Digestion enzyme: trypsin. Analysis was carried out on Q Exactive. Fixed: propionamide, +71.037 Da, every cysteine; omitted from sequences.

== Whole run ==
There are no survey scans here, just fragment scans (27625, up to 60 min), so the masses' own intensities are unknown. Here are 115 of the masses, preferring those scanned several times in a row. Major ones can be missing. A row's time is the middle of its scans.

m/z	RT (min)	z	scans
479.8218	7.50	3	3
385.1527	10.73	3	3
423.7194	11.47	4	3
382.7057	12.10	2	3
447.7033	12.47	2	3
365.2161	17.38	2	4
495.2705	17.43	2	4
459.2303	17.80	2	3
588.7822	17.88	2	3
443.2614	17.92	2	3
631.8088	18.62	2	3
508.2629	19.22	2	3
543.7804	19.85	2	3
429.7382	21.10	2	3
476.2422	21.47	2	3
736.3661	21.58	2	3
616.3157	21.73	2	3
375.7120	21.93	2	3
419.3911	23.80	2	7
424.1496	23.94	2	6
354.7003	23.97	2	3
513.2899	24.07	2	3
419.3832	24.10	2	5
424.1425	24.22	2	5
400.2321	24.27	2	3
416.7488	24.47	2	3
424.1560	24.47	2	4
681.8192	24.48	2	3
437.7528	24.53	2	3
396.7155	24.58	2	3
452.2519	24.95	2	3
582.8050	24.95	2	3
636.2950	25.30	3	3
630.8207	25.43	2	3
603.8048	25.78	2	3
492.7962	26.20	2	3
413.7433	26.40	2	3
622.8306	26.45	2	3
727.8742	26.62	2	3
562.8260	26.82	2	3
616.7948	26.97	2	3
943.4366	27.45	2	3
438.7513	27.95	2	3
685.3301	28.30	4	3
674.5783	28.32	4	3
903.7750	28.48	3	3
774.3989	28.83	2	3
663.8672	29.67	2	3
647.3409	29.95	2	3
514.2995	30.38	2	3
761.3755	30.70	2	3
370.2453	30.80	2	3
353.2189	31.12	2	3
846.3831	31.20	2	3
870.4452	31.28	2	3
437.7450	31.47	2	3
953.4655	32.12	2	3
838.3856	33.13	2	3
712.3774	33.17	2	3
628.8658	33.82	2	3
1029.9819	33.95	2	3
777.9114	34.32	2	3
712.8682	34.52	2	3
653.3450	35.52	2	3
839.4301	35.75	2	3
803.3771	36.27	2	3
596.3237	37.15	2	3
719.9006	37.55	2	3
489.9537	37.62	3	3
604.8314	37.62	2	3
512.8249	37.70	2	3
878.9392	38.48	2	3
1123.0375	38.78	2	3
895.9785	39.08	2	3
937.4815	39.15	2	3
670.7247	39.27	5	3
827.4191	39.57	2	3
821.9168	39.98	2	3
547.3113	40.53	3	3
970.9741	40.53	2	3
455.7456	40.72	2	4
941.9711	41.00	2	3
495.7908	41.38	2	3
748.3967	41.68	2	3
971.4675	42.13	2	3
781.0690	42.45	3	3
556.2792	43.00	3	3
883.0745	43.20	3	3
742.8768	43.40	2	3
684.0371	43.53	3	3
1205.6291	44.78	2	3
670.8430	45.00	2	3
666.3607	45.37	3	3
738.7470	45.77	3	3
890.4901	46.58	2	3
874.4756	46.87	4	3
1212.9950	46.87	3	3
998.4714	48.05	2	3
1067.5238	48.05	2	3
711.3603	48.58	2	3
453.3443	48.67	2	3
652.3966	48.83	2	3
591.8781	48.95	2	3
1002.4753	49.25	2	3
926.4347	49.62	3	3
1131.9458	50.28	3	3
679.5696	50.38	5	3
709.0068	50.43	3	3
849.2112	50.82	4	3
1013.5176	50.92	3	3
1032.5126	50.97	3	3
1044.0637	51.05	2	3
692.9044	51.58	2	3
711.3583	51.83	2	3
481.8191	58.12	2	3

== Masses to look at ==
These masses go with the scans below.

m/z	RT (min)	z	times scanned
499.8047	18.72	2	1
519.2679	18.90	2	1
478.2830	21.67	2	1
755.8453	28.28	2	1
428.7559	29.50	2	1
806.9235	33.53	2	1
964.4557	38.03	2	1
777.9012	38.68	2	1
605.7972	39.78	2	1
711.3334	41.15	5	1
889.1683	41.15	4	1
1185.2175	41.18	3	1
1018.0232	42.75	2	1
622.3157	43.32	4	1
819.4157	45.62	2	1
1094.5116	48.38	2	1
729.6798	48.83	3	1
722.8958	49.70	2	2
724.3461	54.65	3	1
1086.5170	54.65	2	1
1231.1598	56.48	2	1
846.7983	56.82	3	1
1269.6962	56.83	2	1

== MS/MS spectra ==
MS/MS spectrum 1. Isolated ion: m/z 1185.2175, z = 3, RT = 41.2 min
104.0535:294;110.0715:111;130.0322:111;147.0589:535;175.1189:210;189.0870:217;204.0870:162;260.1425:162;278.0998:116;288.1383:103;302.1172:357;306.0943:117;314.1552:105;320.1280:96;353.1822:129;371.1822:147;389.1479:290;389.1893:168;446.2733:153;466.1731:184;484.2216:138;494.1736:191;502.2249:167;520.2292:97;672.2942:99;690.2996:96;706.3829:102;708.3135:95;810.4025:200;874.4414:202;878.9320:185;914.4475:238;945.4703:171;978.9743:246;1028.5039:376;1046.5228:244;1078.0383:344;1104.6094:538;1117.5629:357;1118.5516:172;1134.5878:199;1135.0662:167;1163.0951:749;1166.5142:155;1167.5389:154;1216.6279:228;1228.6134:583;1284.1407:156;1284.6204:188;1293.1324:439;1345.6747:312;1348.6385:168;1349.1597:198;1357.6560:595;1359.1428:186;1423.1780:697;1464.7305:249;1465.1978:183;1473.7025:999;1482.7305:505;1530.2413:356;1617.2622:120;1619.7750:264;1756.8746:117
Match: STMCLTMEEMGLVVEAHHHEVATAGQNEVATR at M+1 (0.99)
Assigned peaks:
104.0535,M immonium
110.0715,H immonium
175.1189,y1
189.0870,b2
260.1425,internal CL-CO
278.0998,internal MC-CO
288.1383,internal CL
302.1172,b3-H2O
306.0943,internal MC
320.1280,b3
389.1893,internal CLT
446.2733,y4
494.1736,b4
520.2292,internal TMCL
690.2996,b6-H2O
708.3135,b6
810.4025,y15^2
874.4414,y8
878.9320,y16^2
914.4475,y17^2
945.4703,y9
978.9743,y18^2
1028.5039,y19^2
1046.5228,y10
1078.0383,y20^2
1117.5629,y11
1134.5878,y21^2
1163.0951,y22^2
1216.6279,y12
1228.6134,y23^2
1284.1407,y24-H2O^2
1284.6204,y24-NH3^2
1293.1324,y24^2
1345.6747,y13
1348.6385,y25-H2O^2
1349.1597,y25-NH3^2
1357.6560,y25^2
1423.1780,y26^2
1464.7305,y14-H2O
1465.1978,y27-NH3^2
1473.7025,y27^2
1482.7305,y14
1530.2413,y28^2
1617.2622,y29^2
1619.7750,y15
1756.8746,y16

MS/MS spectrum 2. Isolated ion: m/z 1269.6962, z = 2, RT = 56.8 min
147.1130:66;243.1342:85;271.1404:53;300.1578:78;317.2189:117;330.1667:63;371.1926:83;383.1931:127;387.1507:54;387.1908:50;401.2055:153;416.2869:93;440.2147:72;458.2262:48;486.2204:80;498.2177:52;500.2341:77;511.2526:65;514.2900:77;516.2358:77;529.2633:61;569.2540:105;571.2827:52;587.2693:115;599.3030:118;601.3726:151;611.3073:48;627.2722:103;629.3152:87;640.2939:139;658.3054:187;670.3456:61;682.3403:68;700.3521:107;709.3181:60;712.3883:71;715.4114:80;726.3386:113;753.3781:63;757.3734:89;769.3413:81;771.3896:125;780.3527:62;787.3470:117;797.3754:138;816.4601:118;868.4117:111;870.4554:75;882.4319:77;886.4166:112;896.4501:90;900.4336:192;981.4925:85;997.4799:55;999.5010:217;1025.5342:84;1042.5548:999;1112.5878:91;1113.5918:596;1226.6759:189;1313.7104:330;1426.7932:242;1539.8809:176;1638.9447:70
Match: IESAIDAAEVILSLAPETNGQVAVK (0.90)
Assigned peaks:
147.1130,y1
243.1342,b2
300.1578,internal AID
317.2189,y3
330.1667,b3
371.1926,internal AIDA
383.1931,b4-H2O
387.1507,internal DAAE
387.1908,internal SAID
401.2055,b4
416.2869,y4
514.2900,b5
601.3726,y6
611.3073,b6-H2O
627.2722,internal PETNGQ
629.3152,b6
682.3403,b7-H2O
700.3521,b7
715.4114,y7
753.3781,b8-H2O
771.3896,b8
816.4601,y8
900.4336,b9
981.4925,b10-H2O
999.5010,b10
1025.5342,y10-NH3
1042.5548,y10
1112.5878,b11
1113.5918,y11
1226.6759,y12
1313.7104,y13
1426.7932,y14
1539.8809,y15
1638.9447,y16

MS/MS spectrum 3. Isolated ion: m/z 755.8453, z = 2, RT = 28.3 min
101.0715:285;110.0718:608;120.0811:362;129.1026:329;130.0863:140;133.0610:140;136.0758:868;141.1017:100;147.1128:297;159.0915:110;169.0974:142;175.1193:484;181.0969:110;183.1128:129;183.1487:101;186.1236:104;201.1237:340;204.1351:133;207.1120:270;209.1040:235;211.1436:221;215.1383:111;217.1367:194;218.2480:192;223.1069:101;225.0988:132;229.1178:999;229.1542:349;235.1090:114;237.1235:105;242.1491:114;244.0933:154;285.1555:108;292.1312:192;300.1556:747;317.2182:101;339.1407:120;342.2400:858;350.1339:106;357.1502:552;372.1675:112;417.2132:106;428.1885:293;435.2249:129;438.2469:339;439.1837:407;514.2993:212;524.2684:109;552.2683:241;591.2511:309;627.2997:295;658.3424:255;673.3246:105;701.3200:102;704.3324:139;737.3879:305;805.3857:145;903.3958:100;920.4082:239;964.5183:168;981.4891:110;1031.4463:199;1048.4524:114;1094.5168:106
Match: IDAYQDTLYAHSN (0.99)
Assigned peaks:
101.0715,Q immonium
110.0718,H immonium
133.0610,y1
136.0758,Y immonium
201.1237,a2
229.1178,b2
300.1556,b3
339.1407,y3-H2O
350.1339,internal DAY
357.1502,y3
372.1675,internal YAH
428.1885,y4
591.2511,y5
704.3324,y6
805.3857,y7
903.3958,b8-NH3
920.4082,y8
1031.4463,y9-NH3
1048.4524,y9

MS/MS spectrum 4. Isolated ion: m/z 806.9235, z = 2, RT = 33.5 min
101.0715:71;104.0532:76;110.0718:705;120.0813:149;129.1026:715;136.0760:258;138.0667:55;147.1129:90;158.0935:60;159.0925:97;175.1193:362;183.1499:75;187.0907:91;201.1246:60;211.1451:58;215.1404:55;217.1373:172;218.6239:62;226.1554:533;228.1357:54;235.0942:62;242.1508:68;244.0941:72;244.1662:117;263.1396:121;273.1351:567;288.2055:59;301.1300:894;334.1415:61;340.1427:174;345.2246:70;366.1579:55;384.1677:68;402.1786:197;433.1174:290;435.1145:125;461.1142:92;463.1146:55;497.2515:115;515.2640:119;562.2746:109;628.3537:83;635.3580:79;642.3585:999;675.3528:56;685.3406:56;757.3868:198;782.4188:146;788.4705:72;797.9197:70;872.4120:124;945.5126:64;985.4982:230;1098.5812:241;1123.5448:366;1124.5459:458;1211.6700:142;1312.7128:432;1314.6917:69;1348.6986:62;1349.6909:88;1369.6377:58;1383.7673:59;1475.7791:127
Match: HYTIIIDDPAEVAR (0.99)
Assigned peaks:
110.0718,H immonium
136.0760,Y immonium
158.0935,y1-NH3
175.1193,y1
215.1404,internal TI
273.1351,a2
301.1300,b2
345.2246,y3
384.1677,b3-H2O
402.1786,b3
497.2515,b4-H2O
515.2640,b4
642.3585,y6
757.3868,y7
797.9197,parent-H2O^2
872.4120,y8
985.4982,y9
1098.5812,y10
1211.6700,y11
1312.7128,y12
1475.7791,y13

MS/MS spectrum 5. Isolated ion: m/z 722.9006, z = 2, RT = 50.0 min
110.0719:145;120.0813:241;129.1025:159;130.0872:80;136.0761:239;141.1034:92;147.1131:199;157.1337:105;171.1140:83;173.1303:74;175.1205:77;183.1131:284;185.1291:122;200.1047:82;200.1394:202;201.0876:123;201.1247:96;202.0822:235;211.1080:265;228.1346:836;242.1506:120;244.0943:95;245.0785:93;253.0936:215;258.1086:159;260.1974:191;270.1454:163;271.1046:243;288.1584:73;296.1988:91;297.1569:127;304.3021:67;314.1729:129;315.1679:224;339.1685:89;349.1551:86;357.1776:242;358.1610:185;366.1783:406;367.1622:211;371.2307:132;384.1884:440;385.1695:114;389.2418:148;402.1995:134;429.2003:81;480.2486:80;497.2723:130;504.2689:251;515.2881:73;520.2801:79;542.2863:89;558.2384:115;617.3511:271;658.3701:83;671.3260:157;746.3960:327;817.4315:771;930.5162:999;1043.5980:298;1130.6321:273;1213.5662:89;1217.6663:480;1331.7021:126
Match: INSSILAELDELK (0.99)
Assigned peaks:
129.1025,y1-H2O
130.0872,y1-NH3
147.1131,y1
157.1337,internal LA-CO
173.1303,internal SI-CO
183.1131,internal SI-H2O
185.1291,internal LA
200.1394,a2
201.0876,internal AE
201.1247,internal SI
202.0822,internal NS
211.1080,b2-NH3
228.1346,b2
245.0785,internal DE
260.1974,y2
270.1454,internal SSI-H2O
288.1584,internal SSI
297.1569,b3-H2O
314.1729,internal LAE
315.1679,b3
358.1610,internal ELD
371.2307,y3-H2O
384.1884,b4-H2O
385.1695,b4-NH3
389.2418,y3
402.1995,b4
429.2003,internal AELD
497.2723,b5-H2O
504.2689,y4
515.2881,b5
617.3511,y5
746.3960,y6
817.4315,y7
930.5162,y8
1043.5980,y9
1130.6321,y10
1217.6663,y11
1331.7021,y12

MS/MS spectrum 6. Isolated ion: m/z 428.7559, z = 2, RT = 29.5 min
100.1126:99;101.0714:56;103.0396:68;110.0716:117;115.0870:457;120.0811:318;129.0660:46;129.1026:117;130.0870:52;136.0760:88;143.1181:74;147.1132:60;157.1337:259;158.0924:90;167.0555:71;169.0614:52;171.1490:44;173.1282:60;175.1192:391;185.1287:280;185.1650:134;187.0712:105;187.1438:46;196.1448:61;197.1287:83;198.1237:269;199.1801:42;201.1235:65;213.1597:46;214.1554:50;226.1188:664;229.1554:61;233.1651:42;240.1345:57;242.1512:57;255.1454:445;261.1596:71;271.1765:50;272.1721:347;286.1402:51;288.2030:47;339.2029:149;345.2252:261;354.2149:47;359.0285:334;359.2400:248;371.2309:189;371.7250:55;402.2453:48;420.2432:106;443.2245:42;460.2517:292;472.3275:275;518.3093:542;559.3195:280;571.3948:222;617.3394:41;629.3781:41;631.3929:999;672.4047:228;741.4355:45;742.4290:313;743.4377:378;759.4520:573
Match: PQLFVPR (0.98)
Assigned peaks:
101.0714,Q immonium
120.0811,F immonium
158.0924,y1-NH3
175.1192,y1
197.1287,internal VP
198.1237,a2
214.1554,internal QL-CO
226.1188,b2
233.1651,internal LF-CO
242.1512,internal QL
255.1454,y2-NH3
261.1596,internal LF
272.1721,y2
339.2029,b3
354.2149,y3-NH3
420.2432,parent-NH3^2
518.3093,y4
631.3929,y5
742.4290,y6-NH3
759.4520,y6

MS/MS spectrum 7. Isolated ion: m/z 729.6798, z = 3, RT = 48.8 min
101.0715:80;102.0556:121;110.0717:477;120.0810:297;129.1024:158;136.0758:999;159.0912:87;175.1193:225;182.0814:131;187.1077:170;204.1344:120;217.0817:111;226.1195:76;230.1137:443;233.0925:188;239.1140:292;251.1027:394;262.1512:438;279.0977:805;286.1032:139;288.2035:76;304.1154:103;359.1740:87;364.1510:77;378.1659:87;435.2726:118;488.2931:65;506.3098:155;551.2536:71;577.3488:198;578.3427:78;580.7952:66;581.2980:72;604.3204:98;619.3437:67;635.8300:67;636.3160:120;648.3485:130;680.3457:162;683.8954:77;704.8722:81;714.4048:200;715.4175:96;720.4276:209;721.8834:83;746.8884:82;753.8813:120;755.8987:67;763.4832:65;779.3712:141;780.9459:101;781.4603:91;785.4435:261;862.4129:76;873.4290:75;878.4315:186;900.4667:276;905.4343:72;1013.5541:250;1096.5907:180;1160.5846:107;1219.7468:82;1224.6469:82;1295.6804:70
Match: YDVSSEFAQM[Oxidation]LDAHAAFLR (0.99)
Assigned peaks:
101.0715,Q immonium
102.0556,E immonium
110.0717,H immonium
120.0810,F immonium
136.0758,Y immonium
175.1193,y1
187.1077,internal VS
217.0817,internal SE
251.1027,a2
279.0977,b2
286.1032,internal SSE-H2O
288.2035,y2
304.1154,internal SSE
364.1510,internal SEF
378.1659,b3
435.2726,y3
506.3098,y4
577.3488,y5
580.7952,y10^2
581.2980,y10^2 M+1
636.3160,y11-NH3^2
648.3485,y12-CH4SO^2
680.3457,y12^2
714.4048,y6
721.8834,y13-CH4SO^2
753.8813,y13^2
785.4435,y7
873.4290,y16-CH4SO^2
900.4667,y8
905.4343,y16^2
1013.5541,y9
1096.5907,y10-CH4SO
1160.5846,y10
1224.6469,y11-CH4SO
1295.6804,y12-CH4SO

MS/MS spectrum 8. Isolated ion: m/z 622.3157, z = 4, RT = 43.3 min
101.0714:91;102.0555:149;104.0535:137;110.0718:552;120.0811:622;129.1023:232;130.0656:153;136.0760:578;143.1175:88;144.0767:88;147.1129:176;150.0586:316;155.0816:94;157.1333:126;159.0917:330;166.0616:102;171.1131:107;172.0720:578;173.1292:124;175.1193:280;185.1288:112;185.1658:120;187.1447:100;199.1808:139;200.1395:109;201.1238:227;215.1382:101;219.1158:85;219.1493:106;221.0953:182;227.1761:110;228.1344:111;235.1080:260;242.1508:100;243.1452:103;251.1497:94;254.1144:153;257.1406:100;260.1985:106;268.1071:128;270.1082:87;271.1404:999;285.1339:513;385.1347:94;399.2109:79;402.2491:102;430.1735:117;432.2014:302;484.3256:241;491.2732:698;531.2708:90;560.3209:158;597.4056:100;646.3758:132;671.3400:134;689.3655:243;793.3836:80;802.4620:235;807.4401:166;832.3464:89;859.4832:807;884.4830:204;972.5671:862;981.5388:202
Match: FHFVEGDISIHSEWIEYHIK (0.90)
Assigned peaks:
102.0555,E immonium
110.0718,H immonium
120.0811,F immonium
129.1023,y1-H2O
136.0760,Y immonium
147.1129,y1
159.0917,W immonium
257.1406,a2
260.1985,y2
285.1339,b2
430.1735,internal EYH
432.2014,b3
531.2708,b4
560.3209,y4
671.3400,y10^2
689.3655,y5
832.3464,b7

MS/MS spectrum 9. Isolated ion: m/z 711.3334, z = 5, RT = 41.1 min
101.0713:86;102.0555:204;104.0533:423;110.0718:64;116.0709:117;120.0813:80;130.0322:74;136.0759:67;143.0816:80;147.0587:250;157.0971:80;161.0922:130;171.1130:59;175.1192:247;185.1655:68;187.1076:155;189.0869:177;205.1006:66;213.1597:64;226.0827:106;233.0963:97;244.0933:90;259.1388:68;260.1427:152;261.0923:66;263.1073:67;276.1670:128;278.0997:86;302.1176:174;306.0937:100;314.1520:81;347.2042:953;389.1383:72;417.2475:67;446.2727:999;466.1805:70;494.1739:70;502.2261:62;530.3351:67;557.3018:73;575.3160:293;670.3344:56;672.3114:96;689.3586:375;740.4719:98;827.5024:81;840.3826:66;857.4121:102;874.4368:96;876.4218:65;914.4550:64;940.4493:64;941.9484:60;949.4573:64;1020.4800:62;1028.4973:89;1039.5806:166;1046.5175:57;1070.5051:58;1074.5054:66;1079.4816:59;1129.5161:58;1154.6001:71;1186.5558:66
Match: STMCLTMEEMGLVVEAHHHEVATAGQNEVATR (0.90)
Assigned peaks:
101.0713,Q immonium
102.0555,E immonium
104.0533,M immonium
110.0718,H immonium
161.0922,a2
171.1130,internal GL
175.1192,y1
185.1655,internal LV-CO
189.0869,b2
205.1006,internal TM-CO
213.1597,internal LV
226.0827,internal NE-H2O
233.0963,internal TM
244.0933,internal NE
259.1388,y2-NH3
261.0923,internal ME
276.1670,y2
278.0997,internal MC-CO
302.1176,b3-H2O
306.0937,internal MC
347.2042,y3
446.2727,y4
466.1805,a4
494.1739,b4
557.3018,y5-H2O
575.3160,y5
689.3586,y6
857.4121,y8-NH3
874.4368,y8
914.4550,y17^2
1028.4973,y19^2
1046.5175,y10
Likely interfering peptide: DVTTGDTLCDPDSPIILER (3+, m/z 711.01): y3 417.2475, y6 740.4719, y7 827.5024, y9 1039.5806, y10 1154.6001

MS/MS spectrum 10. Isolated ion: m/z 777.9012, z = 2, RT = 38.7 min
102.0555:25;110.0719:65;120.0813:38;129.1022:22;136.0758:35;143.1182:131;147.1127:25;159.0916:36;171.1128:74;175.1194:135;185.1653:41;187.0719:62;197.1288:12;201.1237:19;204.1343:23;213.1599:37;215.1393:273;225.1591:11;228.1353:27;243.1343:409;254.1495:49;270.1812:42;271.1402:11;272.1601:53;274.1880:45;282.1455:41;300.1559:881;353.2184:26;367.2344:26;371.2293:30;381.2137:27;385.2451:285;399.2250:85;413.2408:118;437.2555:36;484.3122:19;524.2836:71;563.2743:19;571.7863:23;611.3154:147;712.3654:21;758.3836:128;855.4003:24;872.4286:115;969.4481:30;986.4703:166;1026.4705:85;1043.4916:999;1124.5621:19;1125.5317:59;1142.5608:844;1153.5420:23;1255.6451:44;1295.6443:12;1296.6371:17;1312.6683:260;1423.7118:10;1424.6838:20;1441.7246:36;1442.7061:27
Match: IEGIVGNNFSSYVR (0.65) / LEGIVGNNFSSYVR (0.30)
The sequence fits with Ile and with Leu.
Assigned peaks, assuming the first:
102.0555,E immonium
120.0813,F immonium
136.0758,Y immonium
143.1182,internal GI-CO
171.1128,internal GI
175.1194,y1
185.1653,internal IV-CO
187.0719,internal EG
213.1599,internal IV
215.1393,a2
243.1343,b2
270.1812,internal GIV
271.1402,internal VGN
272.1601,a3
274.1880,y2
282.1455,b3-H2O
300.1559,b3
385.2451,a4
399.2250,internal EGIV
413.2408,b4
437.2555,y3
524.2836,y4
563.2743,y10-NH3^2
571.7863,y10^2
611.3154,y5
758.3836,y6
855.4003,y7-NH3
872.4286,y7
969.4481,y8-NH3
986.4703,y8
1026.4705,y9-NH3
1043.4916,y9
1125.5317,y10-NH3
1142.5608,y10
1255.6451,y11
1295.6443,y12-NH3
1296.6371,y12-NH3 M+1
1312.6683,y12
1423.7118,y13-H2O
1424.6838,y13-NH3

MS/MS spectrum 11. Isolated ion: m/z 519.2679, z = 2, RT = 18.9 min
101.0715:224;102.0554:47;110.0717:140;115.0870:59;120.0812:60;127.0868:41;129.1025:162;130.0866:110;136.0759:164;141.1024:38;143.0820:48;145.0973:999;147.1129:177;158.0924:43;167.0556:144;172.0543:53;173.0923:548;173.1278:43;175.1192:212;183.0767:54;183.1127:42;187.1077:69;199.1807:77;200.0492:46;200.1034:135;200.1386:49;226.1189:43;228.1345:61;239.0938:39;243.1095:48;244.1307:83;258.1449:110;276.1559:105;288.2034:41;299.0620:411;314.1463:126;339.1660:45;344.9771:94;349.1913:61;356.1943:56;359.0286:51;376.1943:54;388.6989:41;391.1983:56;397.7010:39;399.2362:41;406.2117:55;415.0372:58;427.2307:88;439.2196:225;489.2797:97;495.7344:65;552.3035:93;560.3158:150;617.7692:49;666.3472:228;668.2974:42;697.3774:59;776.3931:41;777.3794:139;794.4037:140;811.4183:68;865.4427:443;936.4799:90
Match: TAGAAEIYNK (0.90) / TAAGAEIYNK (0.10)
These differ by one swap of neighbours.
Assigned peaks, assuming the first:
102.0554,E immonium
129.1025,y1-H2O
130.0866,y1-NH3
136.0759,Y immonium
145.0973,a2
147.1129,y1
173.0923,b2
200.1034,internal AGA
244.1307,y2-NH3
391.1983,internal IYN
406.2117,y3-H2O
666.3472,y5
777.3794,b8
865.4427,y8
936.4799,y9

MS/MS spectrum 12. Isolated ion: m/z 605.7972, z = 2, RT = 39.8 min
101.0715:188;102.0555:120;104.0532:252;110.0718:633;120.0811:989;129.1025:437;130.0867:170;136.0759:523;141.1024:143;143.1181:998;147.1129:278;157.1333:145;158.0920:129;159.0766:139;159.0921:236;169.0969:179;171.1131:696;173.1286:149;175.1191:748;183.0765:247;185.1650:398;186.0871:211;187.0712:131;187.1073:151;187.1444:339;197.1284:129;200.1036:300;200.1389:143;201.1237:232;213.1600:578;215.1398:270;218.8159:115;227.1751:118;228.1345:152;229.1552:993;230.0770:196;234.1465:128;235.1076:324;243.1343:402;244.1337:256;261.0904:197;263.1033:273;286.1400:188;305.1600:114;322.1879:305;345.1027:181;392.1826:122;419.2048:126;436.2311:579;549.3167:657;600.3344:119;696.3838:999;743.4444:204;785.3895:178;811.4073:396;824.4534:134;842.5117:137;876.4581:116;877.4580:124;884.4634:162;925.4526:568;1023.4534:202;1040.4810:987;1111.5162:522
Match: VADNDFLNFR (0.99)
Assigned peaks:
120.0811,F immonium
143.1181,a2
158.0920,y1-NH3
159.0766,internal AD-CO
171.1131,b2
175.1191,y1
187.0712,internal AD
200.1389,internal LN-CO
228.1345,internal LN
230.0770,internal DN
235.1076,internal DF-CO
263.1033,internal DF
286.1400,b3
305.1600,y2-NH3
322.1879,y2
345.1027,internal DND
419.2048,y3-NH3
436.2311,y3
549.3167,y4
696.3838,y5
811.4073,y6
925.4526,y7
1023.4534,y8-NH3
1040.4810,y8
1111.5162,y9

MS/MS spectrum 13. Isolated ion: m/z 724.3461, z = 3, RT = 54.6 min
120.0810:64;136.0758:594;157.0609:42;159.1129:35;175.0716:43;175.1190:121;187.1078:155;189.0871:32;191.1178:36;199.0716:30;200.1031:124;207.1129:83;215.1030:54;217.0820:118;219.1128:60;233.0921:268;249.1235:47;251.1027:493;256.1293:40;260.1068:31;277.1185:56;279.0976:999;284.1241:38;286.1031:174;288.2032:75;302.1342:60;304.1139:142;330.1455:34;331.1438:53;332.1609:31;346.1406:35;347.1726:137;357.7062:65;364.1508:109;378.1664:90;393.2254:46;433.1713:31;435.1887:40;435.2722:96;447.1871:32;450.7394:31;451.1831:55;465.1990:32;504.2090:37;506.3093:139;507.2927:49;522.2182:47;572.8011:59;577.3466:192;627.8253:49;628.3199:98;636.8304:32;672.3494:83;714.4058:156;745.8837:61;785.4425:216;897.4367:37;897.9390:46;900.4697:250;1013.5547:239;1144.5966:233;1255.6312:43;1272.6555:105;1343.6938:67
Compared with scan 7, the neutral mass is about 16.00 Da lighter. Recurring here: that scan's y2, y3, y4, y5, y6, y7, y8 and y9. Moved by the same mass, divided by the ion's charge: scan 7's y10 to 1144.5966, y10^2 to 572.8011, y12^2 to 672.3494, y13^2 to 745.8837, y16^2 to 897.4367.
Match: YDVSSEFAQMLDAHAAFLR (0.99)
Assigned peaks:
120.0810,F immonium
136.0758,Y immonium
157.0609,internal SS-H2O
159.1129,internal VS-CO
175.0716,internal SS
175.1190,y1
187.1078,internal VS
189.0871,internal SE-CO
191.1178,internal FA-CO
199.0716,internal SE-H2O
200.1031,internal AQ
215.1030,internal DV
217.0820,internal SE
219.1128,internal FA
249.1235,internal EF-CO
251.1027,a2
260.1068,internal QM
277.1185,internal EF
279.0976,b2
284.1241,internal DVS-H2O
286.1031,internal SSE-H2O
288.2032,y2
302.1342,internal DVS
304.1139,internal SSE
331.1438,internal AQM
346.1406,internal SEF-H2O
347.1726,internal FAQ
357.7062,y6^2
364.1508,internal SEF
378.1664,b3
393.2254,y7^2
435.1887,internal SEFA
435.2722,y3
447.1871,b4-H2O
450.7394,y8^2
451.1831,internal SSEF
465.1990,b4
506.3093,y4
572.8011,y10^2
577.3466,y5
627.8253,y11-H2O^2
628.3199,y11-NH3^2
636.8304,y11^2
672.3494,y12^2
714.4058,y6
745.8837,y13^2
785.4425,y7
897.4367,y16^2
897.9390,y16^2 M+1
900.4697,y8
1013.5547,y9
1144.5966,y10
1255.6312,y11-NH3
1272.6555,y11
1343.6938,y12

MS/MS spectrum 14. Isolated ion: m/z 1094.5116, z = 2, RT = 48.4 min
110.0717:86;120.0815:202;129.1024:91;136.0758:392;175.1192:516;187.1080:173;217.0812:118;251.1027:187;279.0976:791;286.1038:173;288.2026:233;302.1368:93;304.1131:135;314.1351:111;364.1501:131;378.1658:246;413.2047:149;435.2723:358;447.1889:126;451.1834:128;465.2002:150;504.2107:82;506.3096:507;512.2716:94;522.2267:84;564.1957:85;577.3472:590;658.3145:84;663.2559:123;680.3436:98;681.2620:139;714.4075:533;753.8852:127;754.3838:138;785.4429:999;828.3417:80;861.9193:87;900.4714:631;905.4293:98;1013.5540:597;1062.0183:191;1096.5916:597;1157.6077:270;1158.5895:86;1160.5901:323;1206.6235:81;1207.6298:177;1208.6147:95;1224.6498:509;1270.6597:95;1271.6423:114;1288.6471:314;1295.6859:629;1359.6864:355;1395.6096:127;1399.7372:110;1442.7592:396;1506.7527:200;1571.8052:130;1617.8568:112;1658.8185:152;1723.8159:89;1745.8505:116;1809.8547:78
Match: YDVSSEFAQM[Oxidation]LDAHAAFLR at M+1 (0.99)
Assigned peaks:
110.0717,H immonium
120.0815,F immonium
136.0758,Y immonium
175.1192,y1
187.1080,internal VS
217.0812,internal SE
251.1027,a2
279.0976,b2
286.1038,internal SSE-H2O
288.2026,y2
302.1368,internal DVS
304.1131,internal SSE
364.1501,internal SEF
378.1658,b3
435.2723,y3
447.1889,b4-H2O
451.1834,internal SSEF
465.2002,b4
504.2107,internal QM[Oxidation]LD
506.3096,y4
577.3472,y5
680.3436,y12^2
714.4075,y6
753.8852,y13^2
754.3838,y13^2 M+1
785.4429,y7
828.3417,b7
861.9193,y15^2
900.4714,y8
905.4293,y16^2
1013.5540,y9
1062.0183,parent-CH4SO^2
1096.5916,y10-CH4SO
1160.5901,y10
1224.6498,y11-CH4SO
1288.6471,y11
1295.6859,y12-CH4SO
1359.6864,y12
1442.7592,y13-CH4SO
1506.7527,y13
1571.8052,y14-CH4SO
1809.8547,y16

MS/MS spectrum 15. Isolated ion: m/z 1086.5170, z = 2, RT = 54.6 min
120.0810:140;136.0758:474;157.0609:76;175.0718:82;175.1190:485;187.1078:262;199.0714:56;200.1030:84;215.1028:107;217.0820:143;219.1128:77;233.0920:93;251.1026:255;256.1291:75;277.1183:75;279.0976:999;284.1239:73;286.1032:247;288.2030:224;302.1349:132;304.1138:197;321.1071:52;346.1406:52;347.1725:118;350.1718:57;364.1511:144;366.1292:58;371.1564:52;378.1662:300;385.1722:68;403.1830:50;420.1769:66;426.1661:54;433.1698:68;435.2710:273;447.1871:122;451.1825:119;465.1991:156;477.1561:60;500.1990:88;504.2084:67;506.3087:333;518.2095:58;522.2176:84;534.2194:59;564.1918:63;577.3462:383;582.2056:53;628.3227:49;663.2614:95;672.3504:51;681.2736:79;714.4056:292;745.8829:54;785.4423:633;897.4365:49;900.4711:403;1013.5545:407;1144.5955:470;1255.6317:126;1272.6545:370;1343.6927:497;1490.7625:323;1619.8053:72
Match: YDVSSEFAQMLDAHAAFLR at M+1 (0.99)
Assigned peaks:
120.0810,F immonium
136.0758,Y immonium
157.0609,internal SS-H2O
175.0718,internal SS
175.1190,y1
187.1078,internal VS
199.0714,internal SE-H2O
200.1030,internal AQ
215.1028,internal DV
217.0820,internal SE
219.1128,internal FA
251.1026,a2
277.1183,internal EF
279.0976,b2
284.1239,internal DVS-H2O
286.1032,internal SSE-H2O
288.2030,y2
302.1349,internal DVS
304.1138,internal SSE
346.1406,internal SEF-H2O
347.1725,internal FAQ
350.1718,a3
364.1511,internal SEF
378.1662,b3
403.1830,internal VSSE
435.2710,y3
447.1871,b4-H2O
451.1825,internal SSEF
465.1991,b4
506.3087,y4
534.2194,b5-H2O
577.3462,y5
628.3227,y11-NH3^2
663.2614,b6-H2O
672.3504,y12^2
681.2736,b6
714.4056,y6
745.8829,y13^2
785.4423,y7
897.4365,y16^2
900.4711,y8
1013.5545,y9
1144.5955,y10
1255.6317,y11-NH3
1272.6545,y11
1343.6927,y12
1490.7625,y13
1619.8053,y14

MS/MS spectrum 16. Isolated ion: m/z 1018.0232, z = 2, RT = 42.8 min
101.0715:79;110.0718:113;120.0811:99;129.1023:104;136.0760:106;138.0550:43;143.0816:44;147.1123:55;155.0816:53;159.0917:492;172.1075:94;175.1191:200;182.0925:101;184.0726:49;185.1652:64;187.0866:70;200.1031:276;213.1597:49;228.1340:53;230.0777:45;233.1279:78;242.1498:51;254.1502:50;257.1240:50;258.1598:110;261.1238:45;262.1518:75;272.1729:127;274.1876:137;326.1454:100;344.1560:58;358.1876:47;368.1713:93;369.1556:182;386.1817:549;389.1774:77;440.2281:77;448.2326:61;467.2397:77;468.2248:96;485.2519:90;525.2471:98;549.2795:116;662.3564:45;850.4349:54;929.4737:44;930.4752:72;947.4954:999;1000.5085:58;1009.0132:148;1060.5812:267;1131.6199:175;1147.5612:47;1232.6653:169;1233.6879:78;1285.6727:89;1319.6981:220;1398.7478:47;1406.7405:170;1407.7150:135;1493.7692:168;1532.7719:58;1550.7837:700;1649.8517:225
Match: QAWVGSSSTALPSTITWSR (0.99)
Assigned peaks:
101.0715,a1
159.0917,W immonium
172.1075,a2
175.1191,y1
182.0925,b2-H2O
200.1031,b2
262.1518,y2
358.1876,a3
368.1713,b3-H2O
369.1556,b3-NH3
386.1817,b3
448.2326,y3
467.2397,b4-H2O
468.2248,b4-NH3
485.2519,b4
525.2471,b5-NH3
549.2795,y4
930.4752,y8-NH3
947.4954,y8
1009.0132,parent-H2O^2
1060.5812,y9
1131.6199,y10
1232.6653,y11
1319.6981,y12
1406.7405,y13
1493.7692,y14
1532.7719,y15-H2O
1550.7837,y15
1649.8517,y16

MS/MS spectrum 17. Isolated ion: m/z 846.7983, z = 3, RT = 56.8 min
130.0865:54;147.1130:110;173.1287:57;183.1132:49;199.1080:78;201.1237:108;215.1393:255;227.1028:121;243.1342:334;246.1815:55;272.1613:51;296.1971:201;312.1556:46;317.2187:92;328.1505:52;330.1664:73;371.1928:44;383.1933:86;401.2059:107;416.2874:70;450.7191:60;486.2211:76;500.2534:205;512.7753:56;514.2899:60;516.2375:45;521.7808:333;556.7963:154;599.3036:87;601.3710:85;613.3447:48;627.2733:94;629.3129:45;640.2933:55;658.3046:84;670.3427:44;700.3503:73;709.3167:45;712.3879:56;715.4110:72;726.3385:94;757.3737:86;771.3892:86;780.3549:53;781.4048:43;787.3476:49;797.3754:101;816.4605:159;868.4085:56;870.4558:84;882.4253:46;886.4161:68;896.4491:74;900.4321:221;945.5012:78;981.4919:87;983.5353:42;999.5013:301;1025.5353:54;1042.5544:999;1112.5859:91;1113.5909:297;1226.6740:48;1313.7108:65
The same neutral mass as scan 2, at another charge and at about the same time. Recurring here: scan 2's y4, y6, y7, y8, y10, y11, y12 and y13.
Match: IESAIDAAEVILSLAPETNGQVAVK (0.99)
Assigned peaks:
130.0865,y1-NH3
147.1130,y1
173.1287,internal LS-CO
183.1132,internal LS-H2O
199.1080,internal PE-CO
201.1237,internal LS
215.1393,a2
227.1028,internal PE
243.1342,b2
246.1815,y2
272.1613,internal SAI
312.1556,b3-H2O
317.2187,y3
328.1505,internal PET
330.1664,b3
371.1928,internal AIDA
383.1933,b4-H2O
401.2059,b4
416.2874,y4
512.7753,y10-H2O^2
514.2899,b5
521.7808,y10^2
601.3710,y6
627.2733,internal PETNGQ
629.3129,b6
700.3503,b7
715.4110,y7
771.3892,b8
816.4605,y8
882.4253,b9-H2O
900.4321,b9
945.5012,y9
981.4919,b10-H2O
999.5013,b10
1025.5353,y10-NH3
1042.5544,y10
1112.5859,b11
1113.5909,y11
1226.6740,y12
1313.7108,y13

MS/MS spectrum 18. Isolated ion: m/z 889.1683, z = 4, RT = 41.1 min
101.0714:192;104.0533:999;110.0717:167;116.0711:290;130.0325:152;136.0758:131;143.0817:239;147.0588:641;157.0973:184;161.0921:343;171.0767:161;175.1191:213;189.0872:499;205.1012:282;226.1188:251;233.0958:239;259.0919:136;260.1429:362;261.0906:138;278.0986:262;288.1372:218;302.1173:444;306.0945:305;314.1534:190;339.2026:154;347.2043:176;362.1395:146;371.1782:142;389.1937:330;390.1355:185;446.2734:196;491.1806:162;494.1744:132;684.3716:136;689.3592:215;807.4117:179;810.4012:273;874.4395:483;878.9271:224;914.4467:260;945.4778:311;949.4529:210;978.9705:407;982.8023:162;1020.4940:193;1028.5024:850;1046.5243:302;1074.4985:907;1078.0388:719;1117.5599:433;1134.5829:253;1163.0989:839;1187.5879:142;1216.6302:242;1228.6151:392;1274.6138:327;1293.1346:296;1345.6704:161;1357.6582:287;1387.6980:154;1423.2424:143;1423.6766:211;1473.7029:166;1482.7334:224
Match: STMCLTMEEMGLVVEAHHHEVATAGQNEVATR at M+1 (0.99)
Assigned peaks:
101.0714,Q immonium
104.0533,M immonium
110.0717,H immonium
161.0921,a2
171.0767,b2-H2O
175.1191,y1
189.0872,b2
205.1012,internal TM-CO
233.0958,internal TM
259.0919,internal EE
260.1429,internal CL-CO
261.0906,internal ME
278.0986,internal MC-CO
288.1372,internal CL
302.1173,b3-H2O
306.0945,internal MC
347.2043,y3
362.1395,internal TME
390.1355,internal MEE
446.2734,y4
491.1806,internal TMEE
494.1744,b4
689.3592,y6
810.4012,y15^2
874.4395,y8
878.9271,y16^2
914.4467,y17^2
945.4778,y9
978.9705,y18^2
982.8023,y27^3
1020.4940,y28^3
1028.5024,y19^2
1046.5243,y10
1078.0388,y20^2
1117.5599,y11
1134.5829,y21^2
1163.0989,y22^2
1216.6302,y12
1228.6151,y23^2
1293.1346,y24^2
1345.6704,y13
1357.6582,y25^2
1473.7029,y27^2
1482.7334,y14

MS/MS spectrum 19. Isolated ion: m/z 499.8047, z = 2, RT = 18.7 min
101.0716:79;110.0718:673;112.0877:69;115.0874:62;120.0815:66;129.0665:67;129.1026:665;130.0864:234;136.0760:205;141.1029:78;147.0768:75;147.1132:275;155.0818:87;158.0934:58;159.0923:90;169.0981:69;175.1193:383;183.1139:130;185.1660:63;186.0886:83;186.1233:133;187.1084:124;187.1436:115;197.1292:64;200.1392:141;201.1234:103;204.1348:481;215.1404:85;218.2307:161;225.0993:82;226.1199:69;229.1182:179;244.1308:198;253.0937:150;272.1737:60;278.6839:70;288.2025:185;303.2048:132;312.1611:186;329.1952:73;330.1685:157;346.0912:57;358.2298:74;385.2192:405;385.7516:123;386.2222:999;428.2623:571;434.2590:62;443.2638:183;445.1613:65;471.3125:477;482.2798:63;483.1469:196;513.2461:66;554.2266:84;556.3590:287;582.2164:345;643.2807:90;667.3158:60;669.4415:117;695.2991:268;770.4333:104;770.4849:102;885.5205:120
Match: IDTIKPGVR (0.99)
Assigned peaks:
112.0877,R-NH3 immonium
158.0934,y1-NH3
175.1193,y1
201.1234,a2
229.1182,b2
278.6839,y5^2
312.1611,b3-H2O
330.1685,b3
385.7516,y7^2
428.2623,y4
434.2590,y8-H2O^2
443.2638,y8^2
556.3590,y5
669.4415,y6
770.4849,y7
885.5205,y8

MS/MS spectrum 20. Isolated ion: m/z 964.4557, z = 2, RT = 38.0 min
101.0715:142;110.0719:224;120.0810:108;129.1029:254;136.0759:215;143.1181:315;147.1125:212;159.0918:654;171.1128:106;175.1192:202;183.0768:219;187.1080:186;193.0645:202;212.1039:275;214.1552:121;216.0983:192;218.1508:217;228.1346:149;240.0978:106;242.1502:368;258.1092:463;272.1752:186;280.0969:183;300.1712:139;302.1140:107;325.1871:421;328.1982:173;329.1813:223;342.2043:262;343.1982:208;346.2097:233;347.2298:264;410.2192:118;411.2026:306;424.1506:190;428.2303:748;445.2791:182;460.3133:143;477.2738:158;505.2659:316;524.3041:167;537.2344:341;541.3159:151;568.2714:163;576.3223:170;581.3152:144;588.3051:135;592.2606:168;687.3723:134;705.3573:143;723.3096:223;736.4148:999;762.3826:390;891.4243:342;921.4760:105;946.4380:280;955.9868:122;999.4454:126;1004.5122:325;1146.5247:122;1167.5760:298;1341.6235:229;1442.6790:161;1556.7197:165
Match: EAGINTCYLEGEMVQAK at M+1 (0.99)
Assigned peaks:
101.0715,Q immonium
129.1029,y1-H2O
136.0759,Y immonium
147.1125,y1
183.0768,b2-H2O
218.1508,y2
240.0978,b3-H2O
242.1502,internal AGI
258.1092,b3
328.1982,y3-H2O
329.1813,y3-NH3
346.2097,y3
445.2791,y4
568.2714,b6-H2O
576.3223,y5
705.3573,y6
762.3826,y7
891.4243,y8
1004.5122,y9
1167.5760,y10
1341.6235,y11
1442.6790,y12
1556.7197,y13

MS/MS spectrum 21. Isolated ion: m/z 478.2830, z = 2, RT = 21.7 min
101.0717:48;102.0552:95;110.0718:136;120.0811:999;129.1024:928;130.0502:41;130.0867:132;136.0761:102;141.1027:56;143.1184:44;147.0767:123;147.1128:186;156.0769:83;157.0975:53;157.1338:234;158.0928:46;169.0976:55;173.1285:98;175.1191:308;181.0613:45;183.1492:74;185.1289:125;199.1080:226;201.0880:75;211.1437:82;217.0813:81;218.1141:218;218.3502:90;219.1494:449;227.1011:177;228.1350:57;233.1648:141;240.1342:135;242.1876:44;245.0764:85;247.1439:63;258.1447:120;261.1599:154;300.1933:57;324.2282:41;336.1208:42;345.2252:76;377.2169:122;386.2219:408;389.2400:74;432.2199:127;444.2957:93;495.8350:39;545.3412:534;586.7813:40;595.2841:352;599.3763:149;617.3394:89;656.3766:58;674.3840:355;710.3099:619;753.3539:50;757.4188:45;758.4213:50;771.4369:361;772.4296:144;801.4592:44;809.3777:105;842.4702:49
Match: IAPETVAVR (0.99)
Assigned peaks:
102.0552,E immonium
157.1338,a2
158.0928,y1-NH3
175.1191,y1
185.1289,b2
345.2252,y3
377.2169,y7-H2O^2
386.2219,y7^2
444.2957,y4
545.3412,y5
656.3766,y6-H2O
674.3840,y6
771.4369,y7
842.4702,y8

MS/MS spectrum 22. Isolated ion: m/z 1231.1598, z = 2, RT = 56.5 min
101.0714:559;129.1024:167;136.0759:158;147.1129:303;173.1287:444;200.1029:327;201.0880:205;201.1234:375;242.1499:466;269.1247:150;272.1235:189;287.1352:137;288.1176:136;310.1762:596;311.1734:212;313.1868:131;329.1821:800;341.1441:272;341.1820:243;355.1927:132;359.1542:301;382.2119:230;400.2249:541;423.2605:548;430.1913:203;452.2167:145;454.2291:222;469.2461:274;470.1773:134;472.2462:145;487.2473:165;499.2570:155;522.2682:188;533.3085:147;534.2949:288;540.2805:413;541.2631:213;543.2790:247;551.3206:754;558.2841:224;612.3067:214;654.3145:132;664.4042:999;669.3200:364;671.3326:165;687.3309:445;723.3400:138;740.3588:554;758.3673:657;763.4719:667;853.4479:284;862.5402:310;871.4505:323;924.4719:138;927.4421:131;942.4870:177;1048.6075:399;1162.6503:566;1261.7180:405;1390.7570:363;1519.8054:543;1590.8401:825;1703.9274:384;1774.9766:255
Match: SLQASAEALAEEVNGEVVLQLYK (0.90)
Assigned peaks:
101.0714,Q immonium
129.1024,y1-H2O
136.0759,Y immonium
147.1129,y1
173.1287,a2
200.1029,internal QA
201.0880,internal AE
201.1234,b2
242.1499,internal LQ
269.1247,internal QAS-H2O
272.1235,internal AEA
287.1352,internal QAS
288.1176,internal SAE
310.1762,y2
311.1734,b3-H2O
313.1868,internal LQA
329.1821,b3
359.1542,internal ASAE
382.2119,b4-H2O
423.2605,y3
469.2461,b5-H2O
487.2473,b5
533.3085,y4-H2O
534.2949,y4-NH3
540.2805,b6-H2O
541.2631,b6-NH3
551.3206,y4
558.2841,b6
664.4042,y5
669.3200,b7-H2O
687.3309,b7
740.3588,b8-H2O
758.3673,b8
763.4719,y6
853.4479,b9-H2O
862.5402,y7
871.4505,b9
924.4719,b10-H2O
942.4870,b10
1048.6075,y9
1162.6503,y10
1261.7180,y11
1390.7570,y12
1519.8054,y13
1590.8401,y14
1703.9274,y15
1774.9766,y16

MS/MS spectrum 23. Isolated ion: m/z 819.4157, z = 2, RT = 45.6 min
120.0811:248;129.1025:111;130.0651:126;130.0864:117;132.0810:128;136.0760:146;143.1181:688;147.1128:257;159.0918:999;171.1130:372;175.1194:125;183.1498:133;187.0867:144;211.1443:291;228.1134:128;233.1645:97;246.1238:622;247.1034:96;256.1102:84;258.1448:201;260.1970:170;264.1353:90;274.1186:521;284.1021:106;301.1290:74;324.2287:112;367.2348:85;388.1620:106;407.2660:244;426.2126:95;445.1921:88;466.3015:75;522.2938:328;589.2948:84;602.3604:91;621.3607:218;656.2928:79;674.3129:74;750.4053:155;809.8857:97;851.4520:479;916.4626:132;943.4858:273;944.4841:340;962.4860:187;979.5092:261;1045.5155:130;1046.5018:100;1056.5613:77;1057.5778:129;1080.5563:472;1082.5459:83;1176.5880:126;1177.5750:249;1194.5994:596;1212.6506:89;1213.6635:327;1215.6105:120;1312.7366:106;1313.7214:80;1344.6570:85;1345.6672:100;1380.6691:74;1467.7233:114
Match: GISWNTQTEVDFLK (0.99)
Assigned peaks:
120.0811,F immonium
129.1025,y1-H2O
130.0864,y1-NH3
143.1181,a2
147.1128,y1
159.0918,W immonium
171.1130,b2
246.1238,internal SW-CO
256.1102,internal SW-H2O
258.1448,b3
260.1970,y2
274.1186,internal SW
301.1290,internal WN
388.1620,internal SWN
407.2660,y3
426.2126,b4-H2O
445.1921,internal TEVD
522.2938,y4
589.2948,y10-NH3^2
621.3607,y5
750.4053,y6
851.4520,y7
962.4860,y8-NH3
979.5092,y8
1080.5563,y9
1176.5880,y10-H2O
1177.5750,y10-NH3
1194.5994,y10
1380.6691,y11
1467.7233,y12
Likely interfering peptide: IPLVGVIPEDQSVLR (2+, m/z 817.98): y1 175.1194, b2 211.1443, b3 324.2287, y5 602.3604, y8 943.4858, y11 1212.6506

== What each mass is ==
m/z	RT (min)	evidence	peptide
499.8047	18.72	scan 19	IDTIKPGVR
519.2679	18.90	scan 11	TAGAAEIYNK
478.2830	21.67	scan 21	IAPETVAVR
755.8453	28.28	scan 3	IDAYQDTLYAHSN
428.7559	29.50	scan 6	PQLFVPR
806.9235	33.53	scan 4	HYTIIIDDPAEVAR
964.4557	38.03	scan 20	EAGINTCYLEGEMVQAK at M+1
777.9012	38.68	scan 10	IEGIVGNNFSSYVR (I or L uncertain)
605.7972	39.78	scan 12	VADNDFLNFR
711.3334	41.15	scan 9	STMCLTMEEMGLVVEAHHHEVATAGQNEVATR
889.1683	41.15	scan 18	STMCLTMEEMGLVVEAHHHEVATAGQNEVATR at M+1
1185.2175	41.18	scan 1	STMCLTMEEMGLVVEAHHHEVATAGQNEVATR at M+1
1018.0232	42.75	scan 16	QAWVGSSSTALPSTITWSR
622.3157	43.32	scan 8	FHFVEGDISIHSEWIEYHIK
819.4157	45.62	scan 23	GISWNTQTEVDFLK
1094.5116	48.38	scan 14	YDVSSEFAQM[Oxidation]LDAHAAFLR at M+1
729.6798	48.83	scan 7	YDVSSEFAQM[Oxidation]LDAHAAFLR
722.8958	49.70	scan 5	INSSILAELDELK
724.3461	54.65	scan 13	YDVSSEFAQMLDAHAAFLR
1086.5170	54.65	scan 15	YDVSSEFAQMLDAHAAFLR at M+1
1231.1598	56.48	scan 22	SLQASAEALAEEVNGEVVLQLYK
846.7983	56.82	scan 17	IESAIDAAEVILSLAPETNGQVAVK
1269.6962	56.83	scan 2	IESAIDAAEVILSLAPETNGQVAVK